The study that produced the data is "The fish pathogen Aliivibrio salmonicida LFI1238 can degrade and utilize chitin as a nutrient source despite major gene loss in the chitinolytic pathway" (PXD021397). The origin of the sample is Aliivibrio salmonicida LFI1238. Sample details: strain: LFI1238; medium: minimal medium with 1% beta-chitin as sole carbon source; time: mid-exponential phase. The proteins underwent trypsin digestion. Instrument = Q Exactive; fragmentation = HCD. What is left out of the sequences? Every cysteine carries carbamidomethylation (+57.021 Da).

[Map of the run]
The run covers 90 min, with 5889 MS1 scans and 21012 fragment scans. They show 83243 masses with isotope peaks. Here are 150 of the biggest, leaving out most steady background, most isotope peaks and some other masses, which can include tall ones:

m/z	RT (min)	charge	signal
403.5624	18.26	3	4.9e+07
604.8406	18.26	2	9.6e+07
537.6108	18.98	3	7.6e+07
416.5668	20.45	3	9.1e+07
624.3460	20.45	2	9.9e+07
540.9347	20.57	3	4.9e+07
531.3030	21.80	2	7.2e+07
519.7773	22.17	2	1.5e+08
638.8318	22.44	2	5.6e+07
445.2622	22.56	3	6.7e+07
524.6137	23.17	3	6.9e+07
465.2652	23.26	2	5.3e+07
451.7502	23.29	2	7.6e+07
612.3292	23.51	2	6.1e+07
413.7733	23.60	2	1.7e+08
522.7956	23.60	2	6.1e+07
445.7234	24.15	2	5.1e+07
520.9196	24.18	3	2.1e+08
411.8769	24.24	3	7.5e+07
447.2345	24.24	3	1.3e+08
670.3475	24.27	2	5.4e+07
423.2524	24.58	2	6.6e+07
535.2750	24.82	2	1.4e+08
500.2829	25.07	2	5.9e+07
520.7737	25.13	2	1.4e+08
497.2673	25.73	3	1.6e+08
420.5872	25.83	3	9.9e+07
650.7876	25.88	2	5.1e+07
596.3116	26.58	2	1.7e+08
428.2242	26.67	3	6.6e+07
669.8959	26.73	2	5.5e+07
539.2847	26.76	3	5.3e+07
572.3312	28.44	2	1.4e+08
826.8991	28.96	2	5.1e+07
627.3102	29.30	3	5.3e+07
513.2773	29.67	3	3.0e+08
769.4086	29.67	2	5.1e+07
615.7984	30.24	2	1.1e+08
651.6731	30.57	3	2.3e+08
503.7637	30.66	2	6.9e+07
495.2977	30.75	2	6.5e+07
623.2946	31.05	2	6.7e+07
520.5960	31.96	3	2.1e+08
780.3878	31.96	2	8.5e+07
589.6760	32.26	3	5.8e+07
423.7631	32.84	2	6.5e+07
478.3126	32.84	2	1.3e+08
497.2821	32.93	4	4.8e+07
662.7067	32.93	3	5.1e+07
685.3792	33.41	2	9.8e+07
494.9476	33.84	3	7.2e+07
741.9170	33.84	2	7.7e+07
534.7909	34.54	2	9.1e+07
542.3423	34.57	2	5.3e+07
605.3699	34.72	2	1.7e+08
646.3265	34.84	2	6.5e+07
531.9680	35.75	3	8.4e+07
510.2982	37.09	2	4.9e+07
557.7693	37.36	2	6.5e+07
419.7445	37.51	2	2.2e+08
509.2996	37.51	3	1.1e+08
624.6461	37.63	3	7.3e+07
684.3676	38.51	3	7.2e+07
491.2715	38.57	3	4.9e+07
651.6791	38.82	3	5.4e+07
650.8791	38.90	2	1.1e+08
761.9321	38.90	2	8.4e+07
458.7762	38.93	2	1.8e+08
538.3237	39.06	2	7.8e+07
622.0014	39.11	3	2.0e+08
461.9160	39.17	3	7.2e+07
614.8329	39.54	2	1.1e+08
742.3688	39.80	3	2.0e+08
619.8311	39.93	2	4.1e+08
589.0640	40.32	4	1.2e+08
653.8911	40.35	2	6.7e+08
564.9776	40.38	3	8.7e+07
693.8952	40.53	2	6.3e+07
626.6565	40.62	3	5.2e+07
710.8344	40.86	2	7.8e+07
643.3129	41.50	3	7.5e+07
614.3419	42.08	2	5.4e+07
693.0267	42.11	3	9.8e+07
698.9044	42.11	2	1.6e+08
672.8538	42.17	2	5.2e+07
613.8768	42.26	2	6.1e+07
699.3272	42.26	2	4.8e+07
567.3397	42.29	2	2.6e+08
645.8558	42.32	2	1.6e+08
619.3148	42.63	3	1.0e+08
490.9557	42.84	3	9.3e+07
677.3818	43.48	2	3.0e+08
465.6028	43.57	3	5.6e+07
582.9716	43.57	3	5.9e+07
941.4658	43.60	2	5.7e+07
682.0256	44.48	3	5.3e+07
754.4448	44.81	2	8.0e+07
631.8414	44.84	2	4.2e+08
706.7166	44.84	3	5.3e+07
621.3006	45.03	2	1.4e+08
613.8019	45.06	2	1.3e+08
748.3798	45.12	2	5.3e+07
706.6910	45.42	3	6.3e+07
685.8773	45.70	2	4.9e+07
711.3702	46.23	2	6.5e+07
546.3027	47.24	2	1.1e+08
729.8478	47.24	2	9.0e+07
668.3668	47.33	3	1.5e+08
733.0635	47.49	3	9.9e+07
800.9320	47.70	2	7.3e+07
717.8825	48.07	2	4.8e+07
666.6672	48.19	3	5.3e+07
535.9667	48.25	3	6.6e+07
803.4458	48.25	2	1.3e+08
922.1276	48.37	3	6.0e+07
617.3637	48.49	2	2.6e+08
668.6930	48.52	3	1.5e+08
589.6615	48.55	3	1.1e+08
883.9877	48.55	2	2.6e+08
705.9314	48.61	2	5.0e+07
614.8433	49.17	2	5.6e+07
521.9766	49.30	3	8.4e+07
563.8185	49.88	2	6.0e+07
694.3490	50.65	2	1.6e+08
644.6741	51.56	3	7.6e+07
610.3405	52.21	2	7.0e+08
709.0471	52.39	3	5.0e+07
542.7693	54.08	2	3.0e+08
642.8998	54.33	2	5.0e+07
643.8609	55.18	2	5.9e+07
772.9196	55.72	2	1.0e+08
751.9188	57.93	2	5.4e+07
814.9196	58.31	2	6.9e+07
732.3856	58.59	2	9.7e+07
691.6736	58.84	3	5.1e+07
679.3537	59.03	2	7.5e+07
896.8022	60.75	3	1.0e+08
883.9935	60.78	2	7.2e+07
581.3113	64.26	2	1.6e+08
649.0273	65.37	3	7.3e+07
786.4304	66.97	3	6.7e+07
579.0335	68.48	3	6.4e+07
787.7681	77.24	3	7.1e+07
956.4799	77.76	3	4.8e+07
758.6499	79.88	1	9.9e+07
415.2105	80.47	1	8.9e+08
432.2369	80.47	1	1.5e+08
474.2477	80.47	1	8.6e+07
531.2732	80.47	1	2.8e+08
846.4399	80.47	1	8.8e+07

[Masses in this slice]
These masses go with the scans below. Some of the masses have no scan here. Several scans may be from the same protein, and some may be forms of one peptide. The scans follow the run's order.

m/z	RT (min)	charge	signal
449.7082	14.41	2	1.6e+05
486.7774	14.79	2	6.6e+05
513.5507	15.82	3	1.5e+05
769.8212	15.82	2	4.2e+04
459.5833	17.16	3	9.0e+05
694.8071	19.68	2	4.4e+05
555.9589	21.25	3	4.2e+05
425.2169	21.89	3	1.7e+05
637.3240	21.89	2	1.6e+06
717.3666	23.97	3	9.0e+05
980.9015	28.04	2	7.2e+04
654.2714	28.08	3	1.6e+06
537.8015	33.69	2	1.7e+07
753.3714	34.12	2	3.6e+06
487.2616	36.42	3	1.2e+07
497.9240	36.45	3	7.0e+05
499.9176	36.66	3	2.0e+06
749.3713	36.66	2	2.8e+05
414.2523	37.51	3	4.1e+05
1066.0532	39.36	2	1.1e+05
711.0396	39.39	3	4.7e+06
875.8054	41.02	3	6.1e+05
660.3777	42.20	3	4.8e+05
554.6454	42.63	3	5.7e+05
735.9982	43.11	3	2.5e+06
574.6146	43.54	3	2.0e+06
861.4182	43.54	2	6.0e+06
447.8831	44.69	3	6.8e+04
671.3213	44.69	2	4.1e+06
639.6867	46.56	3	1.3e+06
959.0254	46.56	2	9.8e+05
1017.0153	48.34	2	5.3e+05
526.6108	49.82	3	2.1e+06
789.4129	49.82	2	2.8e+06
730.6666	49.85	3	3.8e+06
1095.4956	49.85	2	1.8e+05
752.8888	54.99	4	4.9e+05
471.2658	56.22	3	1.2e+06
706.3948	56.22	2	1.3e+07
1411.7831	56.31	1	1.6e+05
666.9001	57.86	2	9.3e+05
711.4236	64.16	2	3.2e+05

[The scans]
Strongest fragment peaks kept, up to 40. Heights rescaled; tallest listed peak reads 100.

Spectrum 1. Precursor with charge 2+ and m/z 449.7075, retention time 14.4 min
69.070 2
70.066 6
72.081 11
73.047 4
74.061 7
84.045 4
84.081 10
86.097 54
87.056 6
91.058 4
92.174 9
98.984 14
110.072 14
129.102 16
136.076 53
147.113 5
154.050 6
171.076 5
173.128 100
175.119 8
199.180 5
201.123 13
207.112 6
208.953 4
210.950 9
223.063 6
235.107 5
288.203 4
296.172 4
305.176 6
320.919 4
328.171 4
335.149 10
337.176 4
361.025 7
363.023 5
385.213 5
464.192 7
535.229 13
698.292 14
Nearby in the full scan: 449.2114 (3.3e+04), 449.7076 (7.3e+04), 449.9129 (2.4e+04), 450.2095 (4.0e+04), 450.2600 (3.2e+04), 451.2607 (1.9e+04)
Best hit: SLYAECR 99%
Source protein: Trimethylamine-N-oxide reductase (torA, B6ES41)
Interpreted peaks: Imm-E-H2O 84.05; Imm-L/I 86.10; Imm-Y 136.08; a2 173.13; y1 175.12; b2 201.12; internal YA-CO 207.11; internal YA 235.11; y2 335.15; y3 464.19; y4 535.23; y5 698.29

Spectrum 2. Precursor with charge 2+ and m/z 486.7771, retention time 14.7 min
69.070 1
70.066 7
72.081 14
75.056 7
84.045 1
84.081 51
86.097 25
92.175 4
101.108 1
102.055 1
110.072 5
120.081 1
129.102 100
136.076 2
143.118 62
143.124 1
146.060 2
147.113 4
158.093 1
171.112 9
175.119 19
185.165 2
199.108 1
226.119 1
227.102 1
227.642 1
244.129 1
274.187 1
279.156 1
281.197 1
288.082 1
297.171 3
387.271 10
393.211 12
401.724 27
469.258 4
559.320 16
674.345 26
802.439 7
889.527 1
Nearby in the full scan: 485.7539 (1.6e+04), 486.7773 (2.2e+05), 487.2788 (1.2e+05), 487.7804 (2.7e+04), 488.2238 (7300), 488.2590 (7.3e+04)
Best hit: GIKDGDLVR 99%
Source protein: Trimethylamine-N-oxide reductase (torA, B6ES41)
Interpreted peaks: Imm-V 72.08; Imm-K-NH3 84.08; Imm-L/I 86.10; Imm-K 101.11; a2 143.12; y1-NH3 158.09; b2 171.11; y1 175.12; b4-NH3++ 199.11; internal KD 244.13; y2 274.19; b3-H2O 281.20; internal DGD 288.08; y3 387.27; y7-NH3++ 393.21; y7++ 401.72; y5 559.32; y6 674.35; y7 802.44

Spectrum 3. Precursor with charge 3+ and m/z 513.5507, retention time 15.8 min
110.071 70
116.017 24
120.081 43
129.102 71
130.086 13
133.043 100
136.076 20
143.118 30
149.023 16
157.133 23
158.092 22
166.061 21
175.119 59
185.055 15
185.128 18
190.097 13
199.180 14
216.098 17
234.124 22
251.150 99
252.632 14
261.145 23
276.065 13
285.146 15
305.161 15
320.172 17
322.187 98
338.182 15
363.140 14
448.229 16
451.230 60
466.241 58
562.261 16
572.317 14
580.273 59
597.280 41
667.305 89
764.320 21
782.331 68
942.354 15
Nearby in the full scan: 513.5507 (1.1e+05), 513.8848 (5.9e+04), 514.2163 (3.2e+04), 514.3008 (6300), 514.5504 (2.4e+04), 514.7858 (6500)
Best hit: LHSQMCDSEEFR 99%
Source protein: Trimethylamine-N-oxide reductase (torA, B6ES41)
Interpreted peaks: Imm-H 110.07; Imm-F 120.08; Imm-C(cam) 133.04; y1-NH3 158.09; y1 175.12; internal SQ 216.10; b2 251.15; internal CD 276.07; y2-NH3 305.16; b3-H2O 320.17; y2 322.19; b3 338.18; b4-H2O 448.23; y3 451.23; b4 466.24; y4-H2O 562.26; y4 580.27; b5 597.28; y5 667.31; y6-H2O 764.32; y6 782.33; y7 942.35

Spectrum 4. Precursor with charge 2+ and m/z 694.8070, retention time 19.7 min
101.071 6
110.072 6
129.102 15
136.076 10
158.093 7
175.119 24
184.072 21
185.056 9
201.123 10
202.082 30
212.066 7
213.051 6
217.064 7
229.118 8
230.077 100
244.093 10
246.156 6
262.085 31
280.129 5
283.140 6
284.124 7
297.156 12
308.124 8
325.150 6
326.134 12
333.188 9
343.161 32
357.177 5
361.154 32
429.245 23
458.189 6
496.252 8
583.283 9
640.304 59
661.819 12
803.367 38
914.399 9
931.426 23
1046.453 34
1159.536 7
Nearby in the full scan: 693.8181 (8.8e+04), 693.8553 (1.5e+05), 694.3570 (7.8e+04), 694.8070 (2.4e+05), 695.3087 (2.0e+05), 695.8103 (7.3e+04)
Best hit: NDIDQYGSYSAR 99%
Source protein: Trimethylamine-N-oxide reductase (torA, B6ES41)
Interpreted peaks: Imm-Q 101.07; Imm-Y 136.08; y1-NH3 158.09; y1 175.12; internal DI-CO 201.12; a2 202.08; b2-H2O 212.07; b2-NH3 213.05; internal DI 229.12; b2 230.08; internal DQ 244.09; y2 246.16; internal YGS 308.12; b3-H2O 325.15; b3-NH3 326.13; y3 333.19; b3 343.16; internal IDQ 357.18; b4 458.19; y4 496.25; y5 583.28; y6 640.30; y7 803.37; y8-NH3 914.40; y8 931.43; y9 1046.45; y10 1159.54

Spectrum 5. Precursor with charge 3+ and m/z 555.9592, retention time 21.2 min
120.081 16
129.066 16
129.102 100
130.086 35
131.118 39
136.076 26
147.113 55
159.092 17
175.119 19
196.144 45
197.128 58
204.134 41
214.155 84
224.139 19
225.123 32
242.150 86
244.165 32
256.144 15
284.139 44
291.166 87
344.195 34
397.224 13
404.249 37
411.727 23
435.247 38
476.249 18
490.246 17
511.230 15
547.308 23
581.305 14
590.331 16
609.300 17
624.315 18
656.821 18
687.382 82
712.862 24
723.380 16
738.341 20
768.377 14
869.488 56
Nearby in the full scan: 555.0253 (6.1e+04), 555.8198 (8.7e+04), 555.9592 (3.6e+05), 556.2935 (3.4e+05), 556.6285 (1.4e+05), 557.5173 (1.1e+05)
Best hit: IQLKDDHEPWISGK 99%
Source protein: Exported protein (VSAL_II0168, B6EQF0)
Interpreted peaks: y1-H2O 129.10; y1-NH3 130.09; y1 147.11; Imm-W 159.09; y2 204.13; a2 214.16; b2-H2O 224.14; b2-NH3 225.12; b2 242.15; internal PW-CO 256.14; internal PW 284.14; y3 291.17; y6++ 344.20; internal PWI 397.22; y4 404.25; b8++ 490.25; y5 590.33; y6 687.38; y12++ 712.86; y13-NH3++ 768.38

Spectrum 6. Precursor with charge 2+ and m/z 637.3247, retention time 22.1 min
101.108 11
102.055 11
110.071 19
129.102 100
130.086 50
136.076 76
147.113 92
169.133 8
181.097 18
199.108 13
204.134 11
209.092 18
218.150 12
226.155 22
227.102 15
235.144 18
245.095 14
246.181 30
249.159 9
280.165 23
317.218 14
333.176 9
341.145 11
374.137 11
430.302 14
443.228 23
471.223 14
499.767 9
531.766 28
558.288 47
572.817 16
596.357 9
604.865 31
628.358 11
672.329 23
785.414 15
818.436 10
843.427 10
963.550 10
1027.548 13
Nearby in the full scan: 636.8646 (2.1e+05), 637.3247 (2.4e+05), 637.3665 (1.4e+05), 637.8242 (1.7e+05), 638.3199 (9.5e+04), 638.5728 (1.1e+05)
Best hit: EPVYLNPQDAK 99%
Source protein: Trimethylamine-N-oxide reductase (torA, B6ES41)
Interpreted peaks: Imm-K 101.11; a1 102.06; y1-H2O 129.10; y1-NH3 130.09; Imm-Y 136.08; y1 147.11; a2 199.11; b2-H2O 209.09; y2 218.15; b2 227.10; y3 333.18; internal PQD 341.15; y4-H2O 443.23; b4-H2O 471.22; y5 558.29; y6 672.33; y7 785.41
Likely interfering peptide: KPEM[+15.9949]VIELAVK, 2+, precursor 636.86. Ions: b2 226.16; y2 246.18; y3 317.22; y4 430.30; b7 843.43; b9 1027.55

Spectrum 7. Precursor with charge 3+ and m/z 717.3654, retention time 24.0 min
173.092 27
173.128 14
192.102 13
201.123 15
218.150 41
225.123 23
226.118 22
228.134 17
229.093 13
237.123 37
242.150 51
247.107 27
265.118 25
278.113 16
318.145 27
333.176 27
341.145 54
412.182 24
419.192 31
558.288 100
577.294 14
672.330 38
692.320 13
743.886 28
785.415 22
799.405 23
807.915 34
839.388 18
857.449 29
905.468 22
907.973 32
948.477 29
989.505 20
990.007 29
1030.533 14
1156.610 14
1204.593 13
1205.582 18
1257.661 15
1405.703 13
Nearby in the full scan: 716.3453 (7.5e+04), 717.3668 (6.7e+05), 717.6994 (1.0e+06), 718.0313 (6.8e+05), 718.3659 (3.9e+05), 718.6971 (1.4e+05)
Against scan 6, the neutral mass is about 876.44 Da heavier. Shared peaks include that scan's y2, y3, y5, y6 and y7.
Best hit: ATYTVQGREPVYLNPQDAK 99%
Source protein: Trimethylamine-N-oxide reductase (torA, B6ES41)
Interpreted peaks: b2 173.09; y2-NH3 201.12; y2 218.15; internal PQ 226.12; internal VQ 228.13; internal TY-CO 237.12; internal TY-H2O 247.11; internal TY 265.12; b3-H2O 318.15; y3 333.18; internal PQD 341.15; internal PQDA 412.18; b4-H2O 419.19; y5 558.29; y6 672.33; y13++ 743.89; y7 785.42; y14-NH3++ 799.41; y14++ 807.92; y15++ 857.45; y16++ 907.97; y8 948.48; y17++ 989.51; y17++ M+1 990.01

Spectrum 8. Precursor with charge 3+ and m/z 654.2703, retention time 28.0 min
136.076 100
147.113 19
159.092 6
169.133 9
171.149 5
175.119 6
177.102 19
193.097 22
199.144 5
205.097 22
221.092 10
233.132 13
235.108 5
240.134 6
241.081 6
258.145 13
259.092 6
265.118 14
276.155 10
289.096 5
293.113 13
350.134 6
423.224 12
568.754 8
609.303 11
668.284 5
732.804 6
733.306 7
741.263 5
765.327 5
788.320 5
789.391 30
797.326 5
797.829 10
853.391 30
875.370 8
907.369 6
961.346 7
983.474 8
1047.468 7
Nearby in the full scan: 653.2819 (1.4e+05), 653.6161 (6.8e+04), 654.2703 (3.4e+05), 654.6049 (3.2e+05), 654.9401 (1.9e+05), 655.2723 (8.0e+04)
Best hit: FGYEECQGHPM[+15.9949]WFEK 99%
Source protein: Trimethylamine-N-oxide reductase (torA, B6ES41)
Interpreted peaks: Imm-Y 136.08; y1 147.11; Imm-W 159.09; a2 177.10; internal GY-CO 193.10; b2 205.10; internal GY 221.09; internal EE-H2O 241.08; y2-H2O 258.15; internal EE 259.09; internal YE-CO 265.12; y2 276.16; internal CQ 289.10; internal YE 293.11; internal GYE 350.13; y3 423.22; y4 609.30; y10++ 668.28; y11++ 732.80; y11++ M+1 733.31; y12-CH4SO++ 765.33; y12-H2O++ 788.32; y6-CH4SO 789.39; y12++ 797.33; y6 853.39; y14-CH4SO++ 875.37; y14++ 907.37; y8-CH4SO 983.47; y8 1047.47

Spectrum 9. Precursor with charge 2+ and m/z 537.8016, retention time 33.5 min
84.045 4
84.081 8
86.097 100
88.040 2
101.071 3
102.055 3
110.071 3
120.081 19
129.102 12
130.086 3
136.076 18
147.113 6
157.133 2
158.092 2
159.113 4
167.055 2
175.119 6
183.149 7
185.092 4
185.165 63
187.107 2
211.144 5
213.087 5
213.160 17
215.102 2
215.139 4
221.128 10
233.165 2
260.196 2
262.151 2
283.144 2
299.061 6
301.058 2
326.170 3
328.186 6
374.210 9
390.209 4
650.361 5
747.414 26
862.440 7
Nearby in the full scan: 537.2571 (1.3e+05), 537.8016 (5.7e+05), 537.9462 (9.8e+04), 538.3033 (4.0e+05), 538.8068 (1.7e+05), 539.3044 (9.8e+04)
Best hit: LVDPLFQSR 99%
Source protein: Trimethylamine-N-oxide reductase (torA, B6ES41)
Interpreted peaks: Imm-Q-NH3 84.05; Imm-L/I 86.10; Imm-D 88.04; Imm-Q 101.07; Imm-F 120.08; y1-NH3 158.09; y1 175.12; internal PL-CO 183.15; internal DP-CO 185.09; a2 185.17; internal VD-CO 187.11; internal PL 211.14; internal DP 213.09; b2 213.16; internal VD 215.10; y2 262.15; internal DPL 326.17; b3 328.19; y6++ 374.21; y3 390.21; y5 650.36; y6 747.41; y7 862.44

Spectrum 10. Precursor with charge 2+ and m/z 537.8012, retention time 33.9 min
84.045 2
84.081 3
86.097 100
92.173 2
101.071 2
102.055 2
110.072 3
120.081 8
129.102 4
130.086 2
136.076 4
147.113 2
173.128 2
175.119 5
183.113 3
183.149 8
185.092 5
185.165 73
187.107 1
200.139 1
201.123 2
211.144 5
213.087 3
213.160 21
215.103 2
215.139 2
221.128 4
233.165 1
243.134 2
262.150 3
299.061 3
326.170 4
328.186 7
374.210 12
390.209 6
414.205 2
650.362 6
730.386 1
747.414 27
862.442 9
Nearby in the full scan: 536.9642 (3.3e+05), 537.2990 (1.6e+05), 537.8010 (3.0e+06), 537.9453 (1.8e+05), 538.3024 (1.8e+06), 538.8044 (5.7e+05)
The same precursor as scan 9 and at about the same time. Shared peaks include that scan's b3, y1, y2, y3, y5, y6, y6++ and y7.
Best hit: LVDPLFQSR 99%
Source protein: Trimethylamine-N-oxide reductase (torA, B6ES41)
Interpreted peaks: Imm-Q-NH3 84.05; Imm-L/I 86.10; Imm-Q 101.07; Imm-F 120.08; y1 175.12; internal PL-CO 183.15; internal DP-CO 185.09; a2 185.17; internal VD-CO 187.11; internal PL 211.14; internal DP 213.09; b2 213.16; internal VD 215.10; y2 262.15; internal DPL 326.17; b3 328.19; y6++ 374.21; y3 390.21; y5 650.36; y6-NH3 730.39; y6 747.41; y7 862.44

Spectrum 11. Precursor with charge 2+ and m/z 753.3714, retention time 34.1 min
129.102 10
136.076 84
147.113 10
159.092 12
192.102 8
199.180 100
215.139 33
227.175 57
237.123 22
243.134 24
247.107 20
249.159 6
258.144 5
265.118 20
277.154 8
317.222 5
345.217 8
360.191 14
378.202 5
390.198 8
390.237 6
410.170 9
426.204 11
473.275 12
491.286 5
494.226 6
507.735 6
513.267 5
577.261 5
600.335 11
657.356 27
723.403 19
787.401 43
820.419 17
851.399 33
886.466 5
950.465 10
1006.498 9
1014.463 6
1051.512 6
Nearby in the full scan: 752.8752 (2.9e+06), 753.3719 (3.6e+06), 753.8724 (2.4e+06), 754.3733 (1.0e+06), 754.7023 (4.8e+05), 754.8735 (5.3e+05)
Best hit: IEEGAWYGPLNEK 90%
Source protein: Trimethylamine-N-oxide reductase (torA, B6ES41)
Interpreted peaks: y1-H2O 129.10; Imm-Y 136.08; y1 147.11; Imm-W 159.09; a2 215.14; b2 243.13; y2-H2O 258.14; y3 390.20; y5 600.34; y6 657.36; y7 820.42; y8 1006.50
Likely interfering peptide: LIYTYPLM[+15.9949]M[+15.9949]AEK, 2+, precursor 752.87. Ions: b2 227.18; b3 390.24; b4 491.29; y4 494.23; y7 851.40; y8 1014.46

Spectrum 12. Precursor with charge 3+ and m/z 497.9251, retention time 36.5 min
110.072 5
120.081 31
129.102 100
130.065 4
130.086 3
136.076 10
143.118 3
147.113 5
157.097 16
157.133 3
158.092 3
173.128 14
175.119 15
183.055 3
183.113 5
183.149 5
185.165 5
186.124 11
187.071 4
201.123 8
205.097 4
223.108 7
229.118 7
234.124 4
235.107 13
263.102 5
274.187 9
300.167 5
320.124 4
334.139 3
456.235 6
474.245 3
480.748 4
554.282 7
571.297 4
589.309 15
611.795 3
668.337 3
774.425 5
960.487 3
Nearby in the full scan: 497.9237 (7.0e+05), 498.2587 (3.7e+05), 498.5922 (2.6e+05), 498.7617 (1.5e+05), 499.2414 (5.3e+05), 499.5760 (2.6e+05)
Best hit: GVLDFGEGKPW[+31.9898]VR 90%
Source protein: Trimethylamine-N-oxide reductase (torA, B6ES41)
Interpreted peaks: Imm-F 120.08; a2 129.10; b2 157.10; y1-NH3 158.09; y1 175.12; internal GK 186.12; internal GE 187.07; internal LD-CO 201.12; internal FG 205.10; internal LD 229.12; internal DF-CO 235.11; internal DF 263.10; y2 274.19; internal DFG 320.12; internal FGE 334.14; y3-H2O 474.25; y8++ 480.75; y9++ 554.28; y4-H2O 571.30; y10++ 611.80; y11++ 668.34; y6 774.43; y8 960.49

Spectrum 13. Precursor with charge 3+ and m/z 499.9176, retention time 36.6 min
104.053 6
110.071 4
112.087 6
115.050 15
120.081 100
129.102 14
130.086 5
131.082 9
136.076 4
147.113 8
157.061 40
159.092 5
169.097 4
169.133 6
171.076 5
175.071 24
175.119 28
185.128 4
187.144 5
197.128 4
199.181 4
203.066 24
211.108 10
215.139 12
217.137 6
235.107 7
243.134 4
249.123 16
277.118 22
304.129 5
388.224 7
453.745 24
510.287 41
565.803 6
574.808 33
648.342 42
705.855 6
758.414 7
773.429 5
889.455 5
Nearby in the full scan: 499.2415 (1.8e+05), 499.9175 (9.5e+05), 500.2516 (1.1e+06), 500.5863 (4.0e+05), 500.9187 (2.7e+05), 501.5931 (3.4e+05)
Best hit: SDFEIMTELTRR 99%
Source protein: Trimethylamine-N-oxide reductase (torA, B6ES41)
Interpreted peaks: Imm-M 104.05; Imm-R-NH3 112.09; Imm-F 120.08; a2 175.07; y1 175.12; internal LT-CO 187.14; internal LT-H2O 197.13; b2 203.07; internal LT 215.14; internal EI 243.13; internal FE-CO 249.12; internal FE 277.12; y6++ 388.22; y7++ 453.75; y8++ 510.29; y9-H2O++ 565.80; y9++ 574.81; y10++ 648.34; y11++ 705.86; y6-NH3 758.41; y7-NH3 889.46

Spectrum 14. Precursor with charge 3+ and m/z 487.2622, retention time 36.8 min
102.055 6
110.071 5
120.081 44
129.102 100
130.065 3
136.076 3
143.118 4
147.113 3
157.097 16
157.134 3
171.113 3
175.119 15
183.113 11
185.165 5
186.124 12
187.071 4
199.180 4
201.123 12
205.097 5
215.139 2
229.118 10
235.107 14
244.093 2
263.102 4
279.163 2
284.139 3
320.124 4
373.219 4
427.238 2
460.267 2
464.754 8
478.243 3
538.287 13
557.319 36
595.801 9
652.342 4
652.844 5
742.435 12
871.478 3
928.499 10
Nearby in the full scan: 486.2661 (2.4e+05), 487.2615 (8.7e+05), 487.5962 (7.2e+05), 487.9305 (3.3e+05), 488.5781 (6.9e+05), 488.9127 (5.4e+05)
Against scan 12, this peptide measures about 31.99 Da lighter. Shared peaks include scan 12's b2 and y1. Shifted by that mass, divided by the ion's charge: scan 12's y6 to 742.44, y8 to 928.50, y8++ to 464.75, y9++ to 538.29, y10++ to 595.80.
Best hit: GVLDFGEGKPWVR 99%
Source protein: Trimethylamine-N-oxide reductase (torA, B6ES41)
Interpreted peaks: Imm-E 102.06; Imm-F 120.08; a2 129.10; b2 157.10; y1 175.12; internal GK 186.12; internal GE 187.07; internal LD-CO 201.12; internal FG 205.10; internal LD 229.12; internal DF-CO 235.11; internal GEG 244.09; internal DF 263.10; y4++ 279.16; internal PW 284.14; internal DFG 320.12; y7-H2O++ 427.24; y3 460.27; y8++ 464.75; y9++ 538.29; y4 557.32; y10++ 595.80; y11++ 652.34; y11++ M+1 652.84; y6 742.44; y7 871.48; y8 928.50

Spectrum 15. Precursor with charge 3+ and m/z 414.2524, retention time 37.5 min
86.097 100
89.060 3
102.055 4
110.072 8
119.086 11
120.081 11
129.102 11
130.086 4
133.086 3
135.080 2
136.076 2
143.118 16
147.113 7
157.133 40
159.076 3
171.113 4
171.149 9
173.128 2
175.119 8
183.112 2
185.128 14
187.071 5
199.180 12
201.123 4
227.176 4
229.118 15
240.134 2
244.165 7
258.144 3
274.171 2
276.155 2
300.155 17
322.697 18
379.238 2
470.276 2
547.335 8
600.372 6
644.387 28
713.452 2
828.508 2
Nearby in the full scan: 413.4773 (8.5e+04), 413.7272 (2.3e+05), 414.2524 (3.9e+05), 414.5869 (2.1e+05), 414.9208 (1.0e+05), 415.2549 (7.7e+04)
Best hit: ALLDALPPFKR 99%
Source protein: ATP-dependent DNA helicase DinG (dinG, B6EJ83)
Interpreted peaks: Imm-L/I 86.10; Imm-F 120.08; a2 157.13; internal DA-CO 159.08; y1 175.12; b2 185.13; internal DA 187.07; internal LL-CO 199.18; internal LD-CO 201.12; internal LL 227.18; internal LD 229.12; y4++ 274.17; internal LDA 300.16; y5++ 322.70; y6++ 379.24; internal PPFK 470.28; y4 547.34; y5 644.39; y7 828.51

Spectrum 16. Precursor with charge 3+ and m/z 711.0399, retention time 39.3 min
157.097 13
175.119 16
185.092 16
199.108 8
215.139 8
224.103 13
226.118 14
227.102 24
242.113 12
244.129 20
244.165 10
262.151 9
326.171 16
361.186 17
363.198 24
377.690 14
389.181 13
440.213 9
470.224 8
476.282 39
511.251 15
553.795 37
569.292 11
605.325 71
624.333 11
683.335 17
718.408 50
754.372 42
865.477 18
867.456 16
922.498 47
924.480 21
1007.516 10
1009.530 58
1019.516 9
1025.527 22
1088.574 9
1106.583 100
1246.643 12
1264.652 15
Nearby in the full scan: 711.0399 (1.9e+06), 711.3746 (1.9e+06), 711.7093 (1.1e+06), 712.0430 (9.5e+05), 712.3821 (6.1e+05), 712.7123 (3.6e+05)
Best hit: KDPEVNALGTPSGFIEITSR 99%
Source protein: Trimethylamine-N-oxide reductase (torA, B6ES41)
Interpreted peaks: internal PS-CO 157.10; y1 175.12; internal PS 185.09; internal TP 199.11; internal IT 215.14; internal PSG-H2O 224.10; b2-H2O 226.12; b2-NH3 227.10; internal PSG 242.11; b2 244.13; y2 262.15; internal PEV 326.17; y3 363.20; b7++ 377.69; internal PSGF 389.18; internal PEVN 440.21; b4 470.22; y4 476.28; internal PEVNA 511.25; y10++ 553.80; b5 569.29; y5 605.33; internal PEVNAL 624.33; b6 683.34; y6 718.41; b7 754.37; y7 865.48; b8 867.46; y8 922.50; b9 924.48; b10-H2O 1007.52; y9 1009.53; b10 1025.53; y10-H2O 1088.57; y10 1106.58; y12-H2O 1246.64; y12 1264.65

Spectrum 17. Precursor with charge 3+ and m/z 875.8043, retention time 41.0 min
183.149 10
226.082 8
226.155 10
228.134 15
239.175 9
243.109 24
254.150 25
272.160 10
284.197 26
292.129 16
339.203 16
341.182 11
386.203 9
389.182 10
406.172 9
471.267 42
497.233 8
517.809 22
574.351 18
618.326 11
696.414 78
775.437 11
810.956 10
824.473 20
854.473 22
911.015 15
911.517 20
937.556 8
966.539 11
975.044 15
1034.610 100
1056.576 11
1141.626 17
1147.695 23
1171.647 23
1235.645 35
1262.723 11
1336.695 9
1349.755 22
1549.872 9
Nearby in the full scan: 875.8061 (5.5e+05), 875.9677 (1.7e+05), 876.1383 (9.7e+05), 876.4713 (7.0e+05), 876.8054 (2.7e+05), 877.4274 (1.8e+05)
Best hit: GTINQYQLSASLSDLPIQPKPQAR 99%
Source protein: Exported protein (VSAL_II0168, B6EQF0)
Interpreted peaks: internal PK 226.16; internal IN 228.13; internal NQ 243.11; b3-H2O 254.15; b3 272.16; internal QY 292.13; internal PIQ 339.20; b4 386.20; internal NQY 406.17; y4 471.27; b5-NH3 497.23; y9++ 517.81; y10++ 574.35; y6 696.41; y14++ 775.44; y15++ 810.96; y7 824.47; y16++ 854.47; y17++ 911.02; y17++ M+1 911.52; y8 937.56; y18-NH3++ 966.54; y18++ 975.04; y9 1034.61; y19++ 1056.58; y10 1147.70; y11 1262.72; y12 1349.76; y14 1549.87

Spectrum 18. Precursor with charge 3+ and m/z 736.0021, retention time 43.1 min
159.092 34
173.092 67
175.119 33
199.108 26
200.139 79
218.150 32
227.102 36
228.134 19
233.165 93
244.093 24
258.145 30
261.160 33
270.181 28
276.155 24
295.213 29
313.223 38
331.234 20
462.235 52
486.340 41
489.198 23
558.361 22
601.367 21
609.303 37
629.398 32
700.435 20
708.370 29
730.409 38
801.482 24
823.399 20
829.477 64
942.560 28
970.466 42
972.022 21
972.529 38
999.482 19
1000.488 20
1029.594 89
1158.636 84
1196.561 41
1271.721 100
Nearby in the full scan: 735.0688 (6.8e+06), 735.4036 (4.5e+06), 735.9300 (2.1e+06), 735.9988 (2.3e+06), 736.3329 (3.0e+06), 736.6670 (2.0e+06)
Best hit: TANEGKFDM[+15.9949]PEFDVFWEK 90%
Source protein: Trimethylamine-N-oxide reductase (torA, B6ES41)
Interpreted peaks: Imm-W 159.09; b2 173.09; y2-H2O 258.15; y2 276.16; y3 462.24; internal PEFD 489.20; y4 609.30; y5 708.37; y6 823.40; y7 970.47; y9 1196.56
Likely interfering peptide: AKLESLVEDLVVR, 2+, precursor 735.93. Ions: y1 175.12; b2 200.14; b3 313.22; y4 486.34; y5 601.37; y6 730.41; y7 829.48; y8 942.56; y9 1029.59; y10 1158.64; y11 1271.72

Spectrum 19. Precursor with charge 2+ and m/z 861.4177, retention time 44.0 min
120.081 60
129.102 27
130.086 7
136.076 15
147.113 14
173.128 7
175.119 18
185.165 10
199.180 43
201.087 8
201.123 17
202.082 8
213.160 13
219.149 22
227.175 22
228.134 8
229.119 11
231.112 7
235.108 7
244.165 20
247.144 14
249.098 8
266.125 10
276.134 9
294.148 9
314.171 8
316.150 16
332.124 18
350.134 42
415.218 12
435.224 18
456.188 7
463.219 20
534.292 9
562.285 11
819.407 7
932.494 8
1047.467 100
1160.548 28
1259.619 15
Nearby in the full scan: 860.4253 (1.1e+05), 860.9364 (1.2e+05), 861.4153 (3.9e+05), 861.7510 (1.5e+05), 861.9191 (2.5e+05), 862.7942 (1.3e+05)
Best hit: FSDIVLPACTQWER 90%
Source protein: Trimethylamine-N-oxide reductase (torA, B6ES41)
Interpreted peaks: Imm-F 120.08; y1 175.12; internal IV-CO 185.17; internal DI-CO 201.12; internal IV 213.16; internal DI 229.12; b2 235.11; internal SDI 316.15; b3-H2O 332.12; b3 350.13; internal SDIV 415.22; a4 435.22; b4 463.22; a5 534.29; b5 562.29; y8 1047.47; y9 1160.55; y10 1259.62

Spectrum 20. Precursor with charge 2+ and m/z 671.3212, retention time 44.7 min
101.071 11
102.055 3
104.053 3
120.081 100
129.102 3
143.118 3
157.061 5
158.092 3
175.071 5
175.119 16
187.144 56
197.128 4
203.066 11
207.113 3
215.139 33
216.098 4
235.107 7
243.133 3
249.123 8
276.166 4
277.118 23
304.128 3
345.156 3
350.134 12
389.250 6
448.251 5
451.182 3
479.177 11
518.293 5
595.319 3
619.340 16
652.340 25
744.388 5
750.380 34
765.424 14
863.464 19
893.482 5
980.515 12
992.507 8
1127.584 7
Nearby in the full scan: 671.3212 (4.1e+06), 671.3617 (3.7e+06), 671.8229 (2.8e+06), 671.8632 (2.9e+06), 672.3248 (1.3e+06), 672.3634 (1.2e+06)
Best hit: SDFEIMTELTR 99%
Source protein: Trimethylamine-N-oxide reductase (torA, B6ES41)
Interpreted peaks: Imm-E 102.06; Imm-M 104.05; Imm-F 120.08; y1-NH3 158.09; a2 175.07; y1 175.12; b2 203.07; internal EI 243.13; internal FE-CO 249.12; y2 276.17; internal FE 277.12; b3 350.13; y3 389.25; a4 451.18; b4 479.18; y4 518.29; y5 619.34; y6 750.38; y7 863.46; y8 992.51
Likely interfering peptide: TLFSQLGFSSVR, 2+, precursor 671.36. Ions: b2 215.14; y4 448.25; y5 595.32; y6 652.34; y7 765.42; y8 893.48; y9 980.52; y10 1127.58

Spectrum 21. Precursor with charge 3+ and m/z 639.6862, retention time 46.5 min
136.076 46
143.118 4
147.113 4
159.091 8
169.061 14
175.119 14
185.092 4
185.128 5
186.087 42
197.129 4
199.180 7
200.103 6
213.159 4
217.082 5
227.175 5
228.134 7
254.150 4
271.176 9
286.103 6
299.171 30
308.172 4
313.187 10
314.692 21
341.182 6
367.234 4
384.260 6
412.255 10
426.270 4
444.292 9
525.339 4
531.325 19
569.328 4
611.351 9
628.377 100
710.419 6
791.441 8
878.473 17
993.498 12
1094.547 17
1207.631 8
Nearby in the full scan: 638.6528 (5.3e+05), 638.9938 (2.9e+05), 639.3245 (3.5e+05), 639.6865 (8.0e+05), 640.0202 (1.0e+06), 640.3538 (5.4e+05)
Best hit: GQLLAGAVLTDSYPSGVIR 99%
Source protein: Trimethylamine-N-oxide reductase (torA, B6ES41)
Interpreted peaks: Imm-Y 136.08; b2-NH3 169.06; y1 175.12; internal PS 185.09; internal LA 185.13; b2 186.09; internal LL-CO 199.18; internal AGA 200.10; internal VL 213.16; internal TD 217.08; internal LL 227.18; internal GAV 228.13; a3 271.18; b3 299.17; internal LAGA 313.19; y6++ 314.69; internal PSGV 341.18; a4 384.26; b4 412.26; internal QLLA 426.27; y4 444.29; y5 531.33; b7 611.35; y6 628.38; b8 710.42; y7 791.44; y8 878.47; y9 993.50; y10 1094.55; y11 1207.63

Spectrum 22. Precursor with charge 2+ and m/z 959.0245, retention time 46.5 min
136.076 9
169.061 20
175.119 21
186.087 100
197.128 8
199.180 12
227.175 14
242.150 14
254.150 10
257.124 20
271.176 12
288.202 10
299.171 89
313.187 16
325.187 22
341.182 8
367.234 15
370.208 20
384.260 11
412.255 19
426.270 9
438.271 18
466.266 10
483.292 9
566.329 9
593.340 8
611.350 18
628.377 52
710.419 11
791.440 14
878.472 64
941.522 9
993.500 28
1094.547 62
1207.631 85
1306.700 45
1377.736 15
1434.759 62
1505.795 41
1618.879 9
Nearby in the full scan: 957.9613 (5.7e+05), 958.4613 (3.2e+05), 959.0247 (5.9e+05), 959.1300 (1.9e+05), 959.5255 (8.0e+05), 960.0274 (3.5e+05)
The same neutral mass as scan 21, in a different charge state and at about the same time. The peaks in common include that scan's b8, y1, y6, y7, y8, y9, y10 and y11.
Best hit: GQLLAGAVLTDSYPSGVIR 99%
Source protein: Trimethylamine-N-oxide reductase (torA, B6ES41)
Interpreted peaks: Imm-Y 136.08; b2-NH3 169.06; y1 175.12; b2 186.09; internal LL-CO 199.18; internal LL 227.18; internal QL 242.15; a3 271.18; y2 288.20; b3 299.17; internal LAGA 313.19; internal PSGV 341.18; a4 384.26; b4 412.26; internal QLLA 426.27; b5-NH3 466.27; b5 483.29; b7-H2O 593.34; b7 611.35; y6 628.38; b8 710.42; y7 791.44; y8 878.47; y9 993.50; y10 1094.55; y11 1207.63; y12 1306.70; y13 1377.74; y14 1434.76; y15 1505.80; y16 1618.88

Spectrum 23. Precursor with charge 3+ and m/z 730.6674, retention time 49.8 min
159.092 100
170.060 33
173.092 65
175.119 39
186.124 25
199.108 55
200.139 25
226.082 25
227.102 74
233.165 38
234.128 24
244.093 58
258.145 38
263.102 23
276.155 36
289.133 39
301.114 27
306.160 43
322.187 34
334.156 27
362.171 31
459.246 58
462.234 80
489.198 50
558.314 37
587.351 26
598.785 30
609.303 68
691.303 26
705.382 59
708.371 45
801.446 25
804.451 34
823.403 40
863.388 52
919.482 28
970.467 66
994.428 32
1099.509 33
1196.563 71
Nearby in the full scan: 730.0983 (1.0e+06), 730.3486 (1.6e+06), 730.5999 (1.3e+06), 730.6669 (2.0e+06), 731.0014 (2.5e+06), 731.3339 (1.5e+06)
Relative to scan 18, the neutral mass is about 16.00 Da lighter. The peaks in common include that scan's b2, y2, y3, y4, y5, y6, y7 and y9.
Best hit: TANEGKFDMPEFDVFWEK 99%
Source protein: Trimethylamine-N-oxide reductase (torA, B6ES41)
Interpreted peaks: Imm-W 159.09; b2 173.09; internal GK 186.12; internal PE-CO 199.11; internal NE-H2O 226.08; internal PE 227.10; internal NE 244.09; y2-H2O 258.15; internal FD 263.10; y2 276.16; internal NEG 301.11; internal FDV 362.17; y3 462.23; internal PEFD 489.20; y9++ 598.79; y4 609.30; y5 708.37; y6 823.40; b8 863.39; y7 970.47; b9 994.43; y8 1099.51; y9 1196.56
Likely interfering peptide: WFNEEKGFGFITQDNGGADVFVHFR, 4+, precursor 730.10. Ions: y1 175.12; y2 322.19; b2 334.16; y3 459.25; y4 558.31; y5 705.38; y6 804.45; y7 919.48

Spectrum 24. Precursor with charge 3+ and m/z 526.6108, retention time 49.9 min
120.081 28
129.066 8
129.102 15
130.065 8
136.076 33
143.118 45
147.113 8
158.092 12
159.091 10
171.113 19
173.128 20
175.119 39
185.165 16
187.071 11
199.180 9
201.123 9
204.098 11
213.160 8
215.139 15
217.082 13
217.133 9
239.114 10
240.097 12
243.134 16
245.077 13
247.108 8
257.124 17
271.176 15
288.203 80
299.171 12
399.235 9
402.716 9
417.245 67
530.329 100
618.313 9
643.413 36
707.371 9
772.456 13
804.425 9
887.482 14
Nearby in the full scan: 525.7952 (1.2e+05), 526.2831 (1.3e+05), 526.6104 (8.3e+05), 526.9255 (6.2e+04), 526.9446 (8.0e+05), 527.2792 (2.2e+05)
Best hit: GLQQYTDELLELR 99%
Source protein: Exported protein (VSAL_II0168, B6EQF0)
Interpreted peaks: Imm-Y 136.08; a2 143.12; y1-NH3 158.09; b2 171.11; y1 175.12; internal EL-CO 215.14; internal TD 217.08; internal EL 243.13; internal DE 245.08; internal QQ 257.12; a3 271.18; y2 288.20; b3 299.17; y3-H2O 399.24; y3 417.25; y4 530.33; y5 643.41; y6 772.46; y7 887.48

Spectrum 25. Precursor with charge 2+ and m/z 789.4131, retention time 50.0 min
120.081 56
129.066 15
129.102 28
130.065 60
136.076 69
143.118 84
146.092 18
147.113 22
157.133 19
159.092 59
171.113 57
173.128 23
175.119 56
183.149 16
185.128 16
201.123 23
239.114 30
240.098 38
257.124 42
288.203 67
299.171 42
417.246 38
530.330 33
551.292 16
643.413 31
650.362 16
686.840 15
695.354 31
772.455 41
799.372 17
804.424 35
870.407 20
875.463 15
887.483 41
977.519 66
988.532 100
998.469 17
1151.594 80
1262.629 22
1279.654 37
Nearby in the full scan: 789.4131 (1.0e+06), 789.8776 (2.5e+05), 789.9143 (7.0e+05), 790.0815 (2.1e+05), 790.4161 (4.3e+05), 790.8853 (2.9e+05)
The same neutral mass as scan 24, at another charge and at about the same time. Shared peaks include scan 24's b3, y1, y2, y3, y4, y5, y6 and y7.
Best hit: GLQQYTDELLELR 99%
Source protein: Exported protein (VSAL_II0168, B6EQF0)
Interpreted peaks: Imm-Y 136.08; a2 143.12; b2 171.11; y1 175.12; internal QQ 257.12; y2 288.20; b3 299.17; y3 417.25; y4 530.33; y5 643.41; y11-H2O++ 695.35; y6 772.46; y7 887.48; y8 988.53; y9 1151.59; y10-NH3 1262.63; y10 1279.65

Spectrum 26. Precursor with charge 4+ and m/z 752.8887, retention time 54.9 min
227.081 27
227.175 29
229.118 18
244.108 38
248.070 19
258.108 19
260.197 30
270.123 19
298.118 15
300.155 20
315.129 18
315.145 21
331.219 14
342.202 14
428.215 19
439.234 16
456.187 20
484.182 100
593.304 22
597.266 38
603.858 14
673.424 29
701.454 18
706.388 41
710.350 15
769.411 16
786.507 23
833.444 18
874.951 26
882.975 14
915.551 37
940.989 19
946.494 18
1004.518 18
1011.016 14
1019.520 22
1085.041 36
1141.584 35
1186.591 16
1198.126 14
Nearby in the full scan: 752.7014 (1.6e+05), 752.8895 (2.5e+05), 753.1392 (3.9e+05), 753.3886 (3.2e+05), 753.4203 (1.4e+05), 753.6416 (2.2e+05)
Best hit: WGAADIILMEQDDKTDYKELAQTILK 90%
Source protein: Exported protein (VSAL_II0168, B6EQF0)
Interpreted peaks: b2 244.11; internal AAD 258.11; y2 260.20; internal ADI 300.16; internal GAAD 315.13; b3 315.15; internal DII 342.20; y10++ 603.86; y6 673.42; y7 786.51; y8 915.55; y16-NH3++ 946.49; y17-NH3++ 1011.02; y17++ 1019.52; y18++ 1085.04; y19++ 1141.58; y20++ 1198.13

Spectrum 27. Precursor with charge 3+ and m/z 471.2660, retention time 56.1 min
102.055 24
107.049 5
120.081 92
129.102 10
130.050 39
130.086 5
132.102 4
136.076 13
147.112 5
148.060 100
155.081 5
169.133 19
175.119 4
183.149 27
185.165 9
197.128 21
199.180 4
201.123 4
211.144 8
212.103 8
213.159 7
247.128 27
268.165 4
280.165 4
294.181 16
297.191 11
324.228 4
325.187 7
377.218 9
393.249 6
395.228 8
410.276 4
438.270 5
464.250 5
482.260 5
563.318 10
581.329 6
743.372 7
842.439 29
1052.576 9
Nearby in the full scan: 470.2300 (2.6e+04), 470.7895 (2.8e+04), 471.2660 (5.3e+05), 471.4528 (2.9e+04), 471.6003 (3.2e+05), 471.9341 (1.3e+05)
Best hit: VPPVTSFGGPIIVE 99%
Source protein: Trimethylamine-N-oxide reductase (torA, B6ES41)
Interpreted peaks: Imm-E 102.06; Imm-F 120.08; y1-H2O 130.05; y1 148.06; internal GP 155.08; a2 169.13; internal PI-CO 183.15; internal IV-CO 185.17; b2 197.13; internal VT 201.12; internal PI 211.14; internal GGP 212.10; internal IV 213.16; y2 247.13; internal GPI 268.17; b3 294.18; internal PII 324.23; internal GGPI 325.19; b4 393.25; internal PPVT 395.23; internal PPVTS 482.26; b6-H2O 563.32; b6 581.33; b9 842.44; b11 1052.58

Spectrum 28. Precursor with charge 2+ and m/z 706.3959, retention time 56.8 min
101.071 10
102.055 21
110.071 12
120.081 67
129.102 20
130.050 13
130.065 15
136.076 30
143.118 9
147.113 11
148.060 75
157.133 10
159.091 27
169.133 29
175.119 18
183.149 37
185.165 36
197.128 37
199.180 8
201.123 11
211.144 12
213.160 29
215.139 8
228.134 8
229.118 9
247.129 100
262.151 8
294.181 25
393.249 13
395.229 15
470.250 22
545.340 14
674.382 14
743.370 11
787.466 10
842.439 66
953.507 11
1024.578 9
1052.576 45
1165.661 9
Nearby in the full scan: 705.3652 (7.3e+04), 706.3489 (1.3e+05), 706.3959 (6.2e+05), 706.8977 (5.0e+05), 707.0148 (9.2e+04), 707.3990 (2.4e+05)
Same neutral mass as scan 27, at another charge. Recurring here: scan 27's b2, b3, b4, b9, b11, y1 and y2.
Best hit: VPPVTSFGGPIIVE 99%
Source protein: Trimethylamine-N-oxide reductase (torA, B6ES41)
Interpreted peaks: Imm-E 102.06; Imm-F 120.08; y1-H2O 130.05; y1 148.06; a2 169.13; internal PI-CO 183.15; internal IV-CO 185.17; b2 197.13; internal VT 201.12; internal PI 211.14; internal IV 213.16; y2-H2O 229.12; y2 247.13; b3 294.18; b4 393.25; internal PPVT 395.23; b9 842.44; a11 1024.58; b11 1052.58; b12 1165.66

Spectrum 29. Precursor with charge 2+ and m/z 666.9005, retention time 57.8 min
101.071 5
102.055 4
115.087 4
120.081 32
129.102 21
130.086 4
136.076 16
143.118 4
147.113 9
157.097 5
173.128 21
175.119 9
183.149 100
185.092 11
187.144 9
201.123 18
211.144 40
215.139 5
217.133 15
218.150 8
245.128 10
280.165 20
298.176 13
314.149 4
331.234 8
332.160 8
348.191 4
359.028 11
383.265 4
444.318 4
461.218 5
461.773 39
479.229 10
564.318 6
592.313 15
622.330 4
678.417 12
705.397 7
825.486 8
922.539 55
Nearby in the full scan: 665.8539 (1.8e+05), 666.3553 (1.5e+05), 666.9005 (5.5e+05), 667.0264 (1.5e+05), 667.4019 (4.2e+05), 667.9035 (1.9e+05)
Best hit: ISPLPFSFIIAK 99%
Source protein: ATP-dependent DNA helicase DinG (dinG, B6EJ83)
Interpreted peaks: Imm-F 120.08; y1-H2O 129.10; y1-NH3 130.09; y1 147.11; internal SP-CO 157.10; a2 173.13; internal PL-CO 183.15; internal SP 185.09; b2 201.12; internal PL 211.14; internal PF-CO 217.13; y2 218.15; internal PF 245.13; b3-H2O 280.17; b3 298.18; internal PFS-H2O 314.15; y3 331.23; internal PFS 332.16; internal SFI 348.19; y4 444.32; y8++ 461.77; internal PFSF 479.23; internal PFSFI 592.31; y6 678.42; internal PFSFII 705.40; y7 825.49; y8 922.54

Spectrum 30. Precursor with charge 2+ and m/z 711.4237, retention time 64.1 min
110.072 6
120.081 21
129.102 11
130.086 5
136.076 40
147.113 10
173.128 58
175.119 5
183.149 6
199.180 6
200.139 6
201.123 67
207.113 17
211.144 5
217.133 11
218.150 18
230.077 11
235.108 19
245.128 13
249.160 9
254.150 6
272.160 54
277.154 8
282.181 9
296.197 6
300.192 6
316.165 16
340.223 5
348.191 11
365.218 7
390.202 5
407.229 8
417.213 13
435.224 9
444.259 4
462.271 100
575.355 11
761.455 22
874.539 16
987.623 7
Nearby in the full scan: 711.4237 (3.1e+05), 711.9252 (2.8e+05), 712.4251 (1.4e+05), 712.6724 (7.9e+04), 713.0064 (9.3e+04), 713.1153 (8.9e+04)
Best hit: SLAYLLSVIPFAK 99%
Source protein: ATP-dependent DNA helicase DinG (dinG, B6EJ83)
Interpreted peaks: Imm-F 120.08; y1-H2O 129.10; y1-NH3 130.09; Imm-Y 136.08; y1 147.11; a2 173.13; internal IP-CO 183.15; y2-H2O 200.14; b2 201.12; internal AY-CO 207.11; internal IP 211.14; internal PF-CO 217.13; y2 218.15; internal AY 235.11; internal PF 245.13; internal YL-CO 249.16; b3-H2O 254.15; b3 272.16; internal YL 277.15; internal LSV-H2O 282.18; internal LSV 300.19; internal PFA 316.17; y3-NH3 348.19; y3 365.22; a4 407.23; b4-H2O 417.21; b4 435.22; y4-H2O 444.26; y4 462.27; y5 575.36; y7 761.46; y8 874.54; y9 987.62

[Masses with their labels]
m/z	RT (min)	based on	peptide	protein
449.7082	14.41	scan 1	SLYAECR	torA
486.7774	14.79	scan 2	GIKDGDLVR	torA
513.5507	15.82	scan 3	LHSQMCDSEEFR	torA
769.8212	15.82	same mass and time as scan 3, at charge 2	LHSQMCDSEEFR	torA
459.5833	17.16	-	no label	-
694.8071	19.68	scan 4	NDIDQYGSYSAR	torA
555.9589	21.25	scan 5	IQLKDDHEPWISGK	Exported protein (B6EQF0)
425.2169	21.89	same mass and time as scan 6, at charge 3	EPVYLNPQDAK	torA
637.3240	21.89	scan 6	EPVYLNPQDAK	torA
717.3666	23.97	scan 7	ATYTVQGREPVYLNPQDAK	torA
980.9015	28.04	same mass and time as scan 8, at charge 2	FGYEECQGHPM[+15.9949]WFEK	torA
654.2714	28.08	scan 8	FGYEECQGHPM[+15.9949]WFEK	torA
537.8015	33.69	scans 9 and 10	LVDPLFQSR	torA
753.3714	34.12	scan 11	IEEGAWYGPLNEK	torA
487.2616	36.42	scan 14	GVLDFGEGKPWVR	torA
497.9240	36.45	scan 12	GVLDFGEGKPW[+31.9898]VR	torA
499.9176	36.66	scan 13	SDFEIMTELTRR	torA
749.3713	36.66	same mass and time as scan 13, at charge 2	SDFEIMTELTRR	torA
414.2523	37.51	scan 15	ALLDALPPFKR	dinG
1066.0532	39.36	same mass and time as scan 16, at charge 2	KDPEVNALGTPSGFIEITSR	torA
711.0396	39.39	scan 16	KDPEVNALGTPSGFIEITSR	torA
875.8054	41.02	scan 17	GTINQYQLSASLSDLPIQPKPQAR	Exported protein (B6EQF0)
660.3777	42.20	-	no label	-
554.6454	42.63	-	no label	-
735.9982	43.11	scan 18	TANEGKFDM[+15.9949]PEFDVFWEK	torA
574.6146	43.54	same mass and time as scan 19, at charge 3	FSDIVLPACTQWER	torA
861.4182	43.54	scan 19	FSDIVLPACTQWER	torA
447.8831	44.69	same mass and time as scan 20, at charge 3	SDFEIMTELTR	torA
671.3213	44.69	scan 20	SDFEIMTELTR	torA
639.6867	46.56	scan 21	GQLLAGAVLTDSYPSGVIR	torA
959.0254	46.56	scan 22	GQLLAGAVLTDSYPSGVIR	torA
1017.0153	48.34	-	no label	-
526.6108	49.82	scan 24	GLQQYTDELLELR	Exported protein (B6EQF0)
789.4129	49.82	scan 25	GLQQYTDELLELR	Exported protein (B6EQF0)
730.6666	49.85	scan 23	TANEGKFDMPEFDVFWEK	torA
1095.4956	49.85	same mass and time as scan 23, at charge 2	TANEGKFDMPEFDVFWEK	torA
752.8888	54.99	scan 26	WGAADIILMEQDDKTDYKELAQTILK	Exported protein (B6EQF0)
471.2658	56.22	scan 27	VPPVTSFGGPIIVE	torA
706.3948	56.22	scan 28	VPPVTSFGGPIIVE	torA
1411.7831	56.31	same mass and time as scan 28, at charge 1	VPPVTSFGGPIIVE	torA
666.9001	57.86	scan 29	ISPLPFSFIIAK	dinG
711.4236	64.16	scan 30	SLAYLLSVIPFAK	dinG

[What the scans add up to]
- Scans 1, 2, 3, 4, 6, 7, 8, 9, 10, 11, 12, 13, 14, 16, 18, 19, 20, 21, 22, 23, 27 and 28: 17 peptides of Trimethylamine-N-oxide reductase (torA, B6ES41). These scans cover residues 508-533, 541-561, 580-617, 623-642, 647-661, 687-717, 720-728, 734-765 and 807-820 of its 820 residues.
- Scans 5, 17, 24, 25 and 26: 4 peptides of Exported protein (VSAL_II0168, B6EQF0). These scans cover residues 46-69, 87-99, 210-223 and 271-296 of its 374 residues.
- Scans 15, 29 and 30: 3 peptides of ATP-dependent DNA helicase DinG (dinG, B6EJ83). These scans cover residues 63-75, 105-116 and 681-691 of its 694 residues.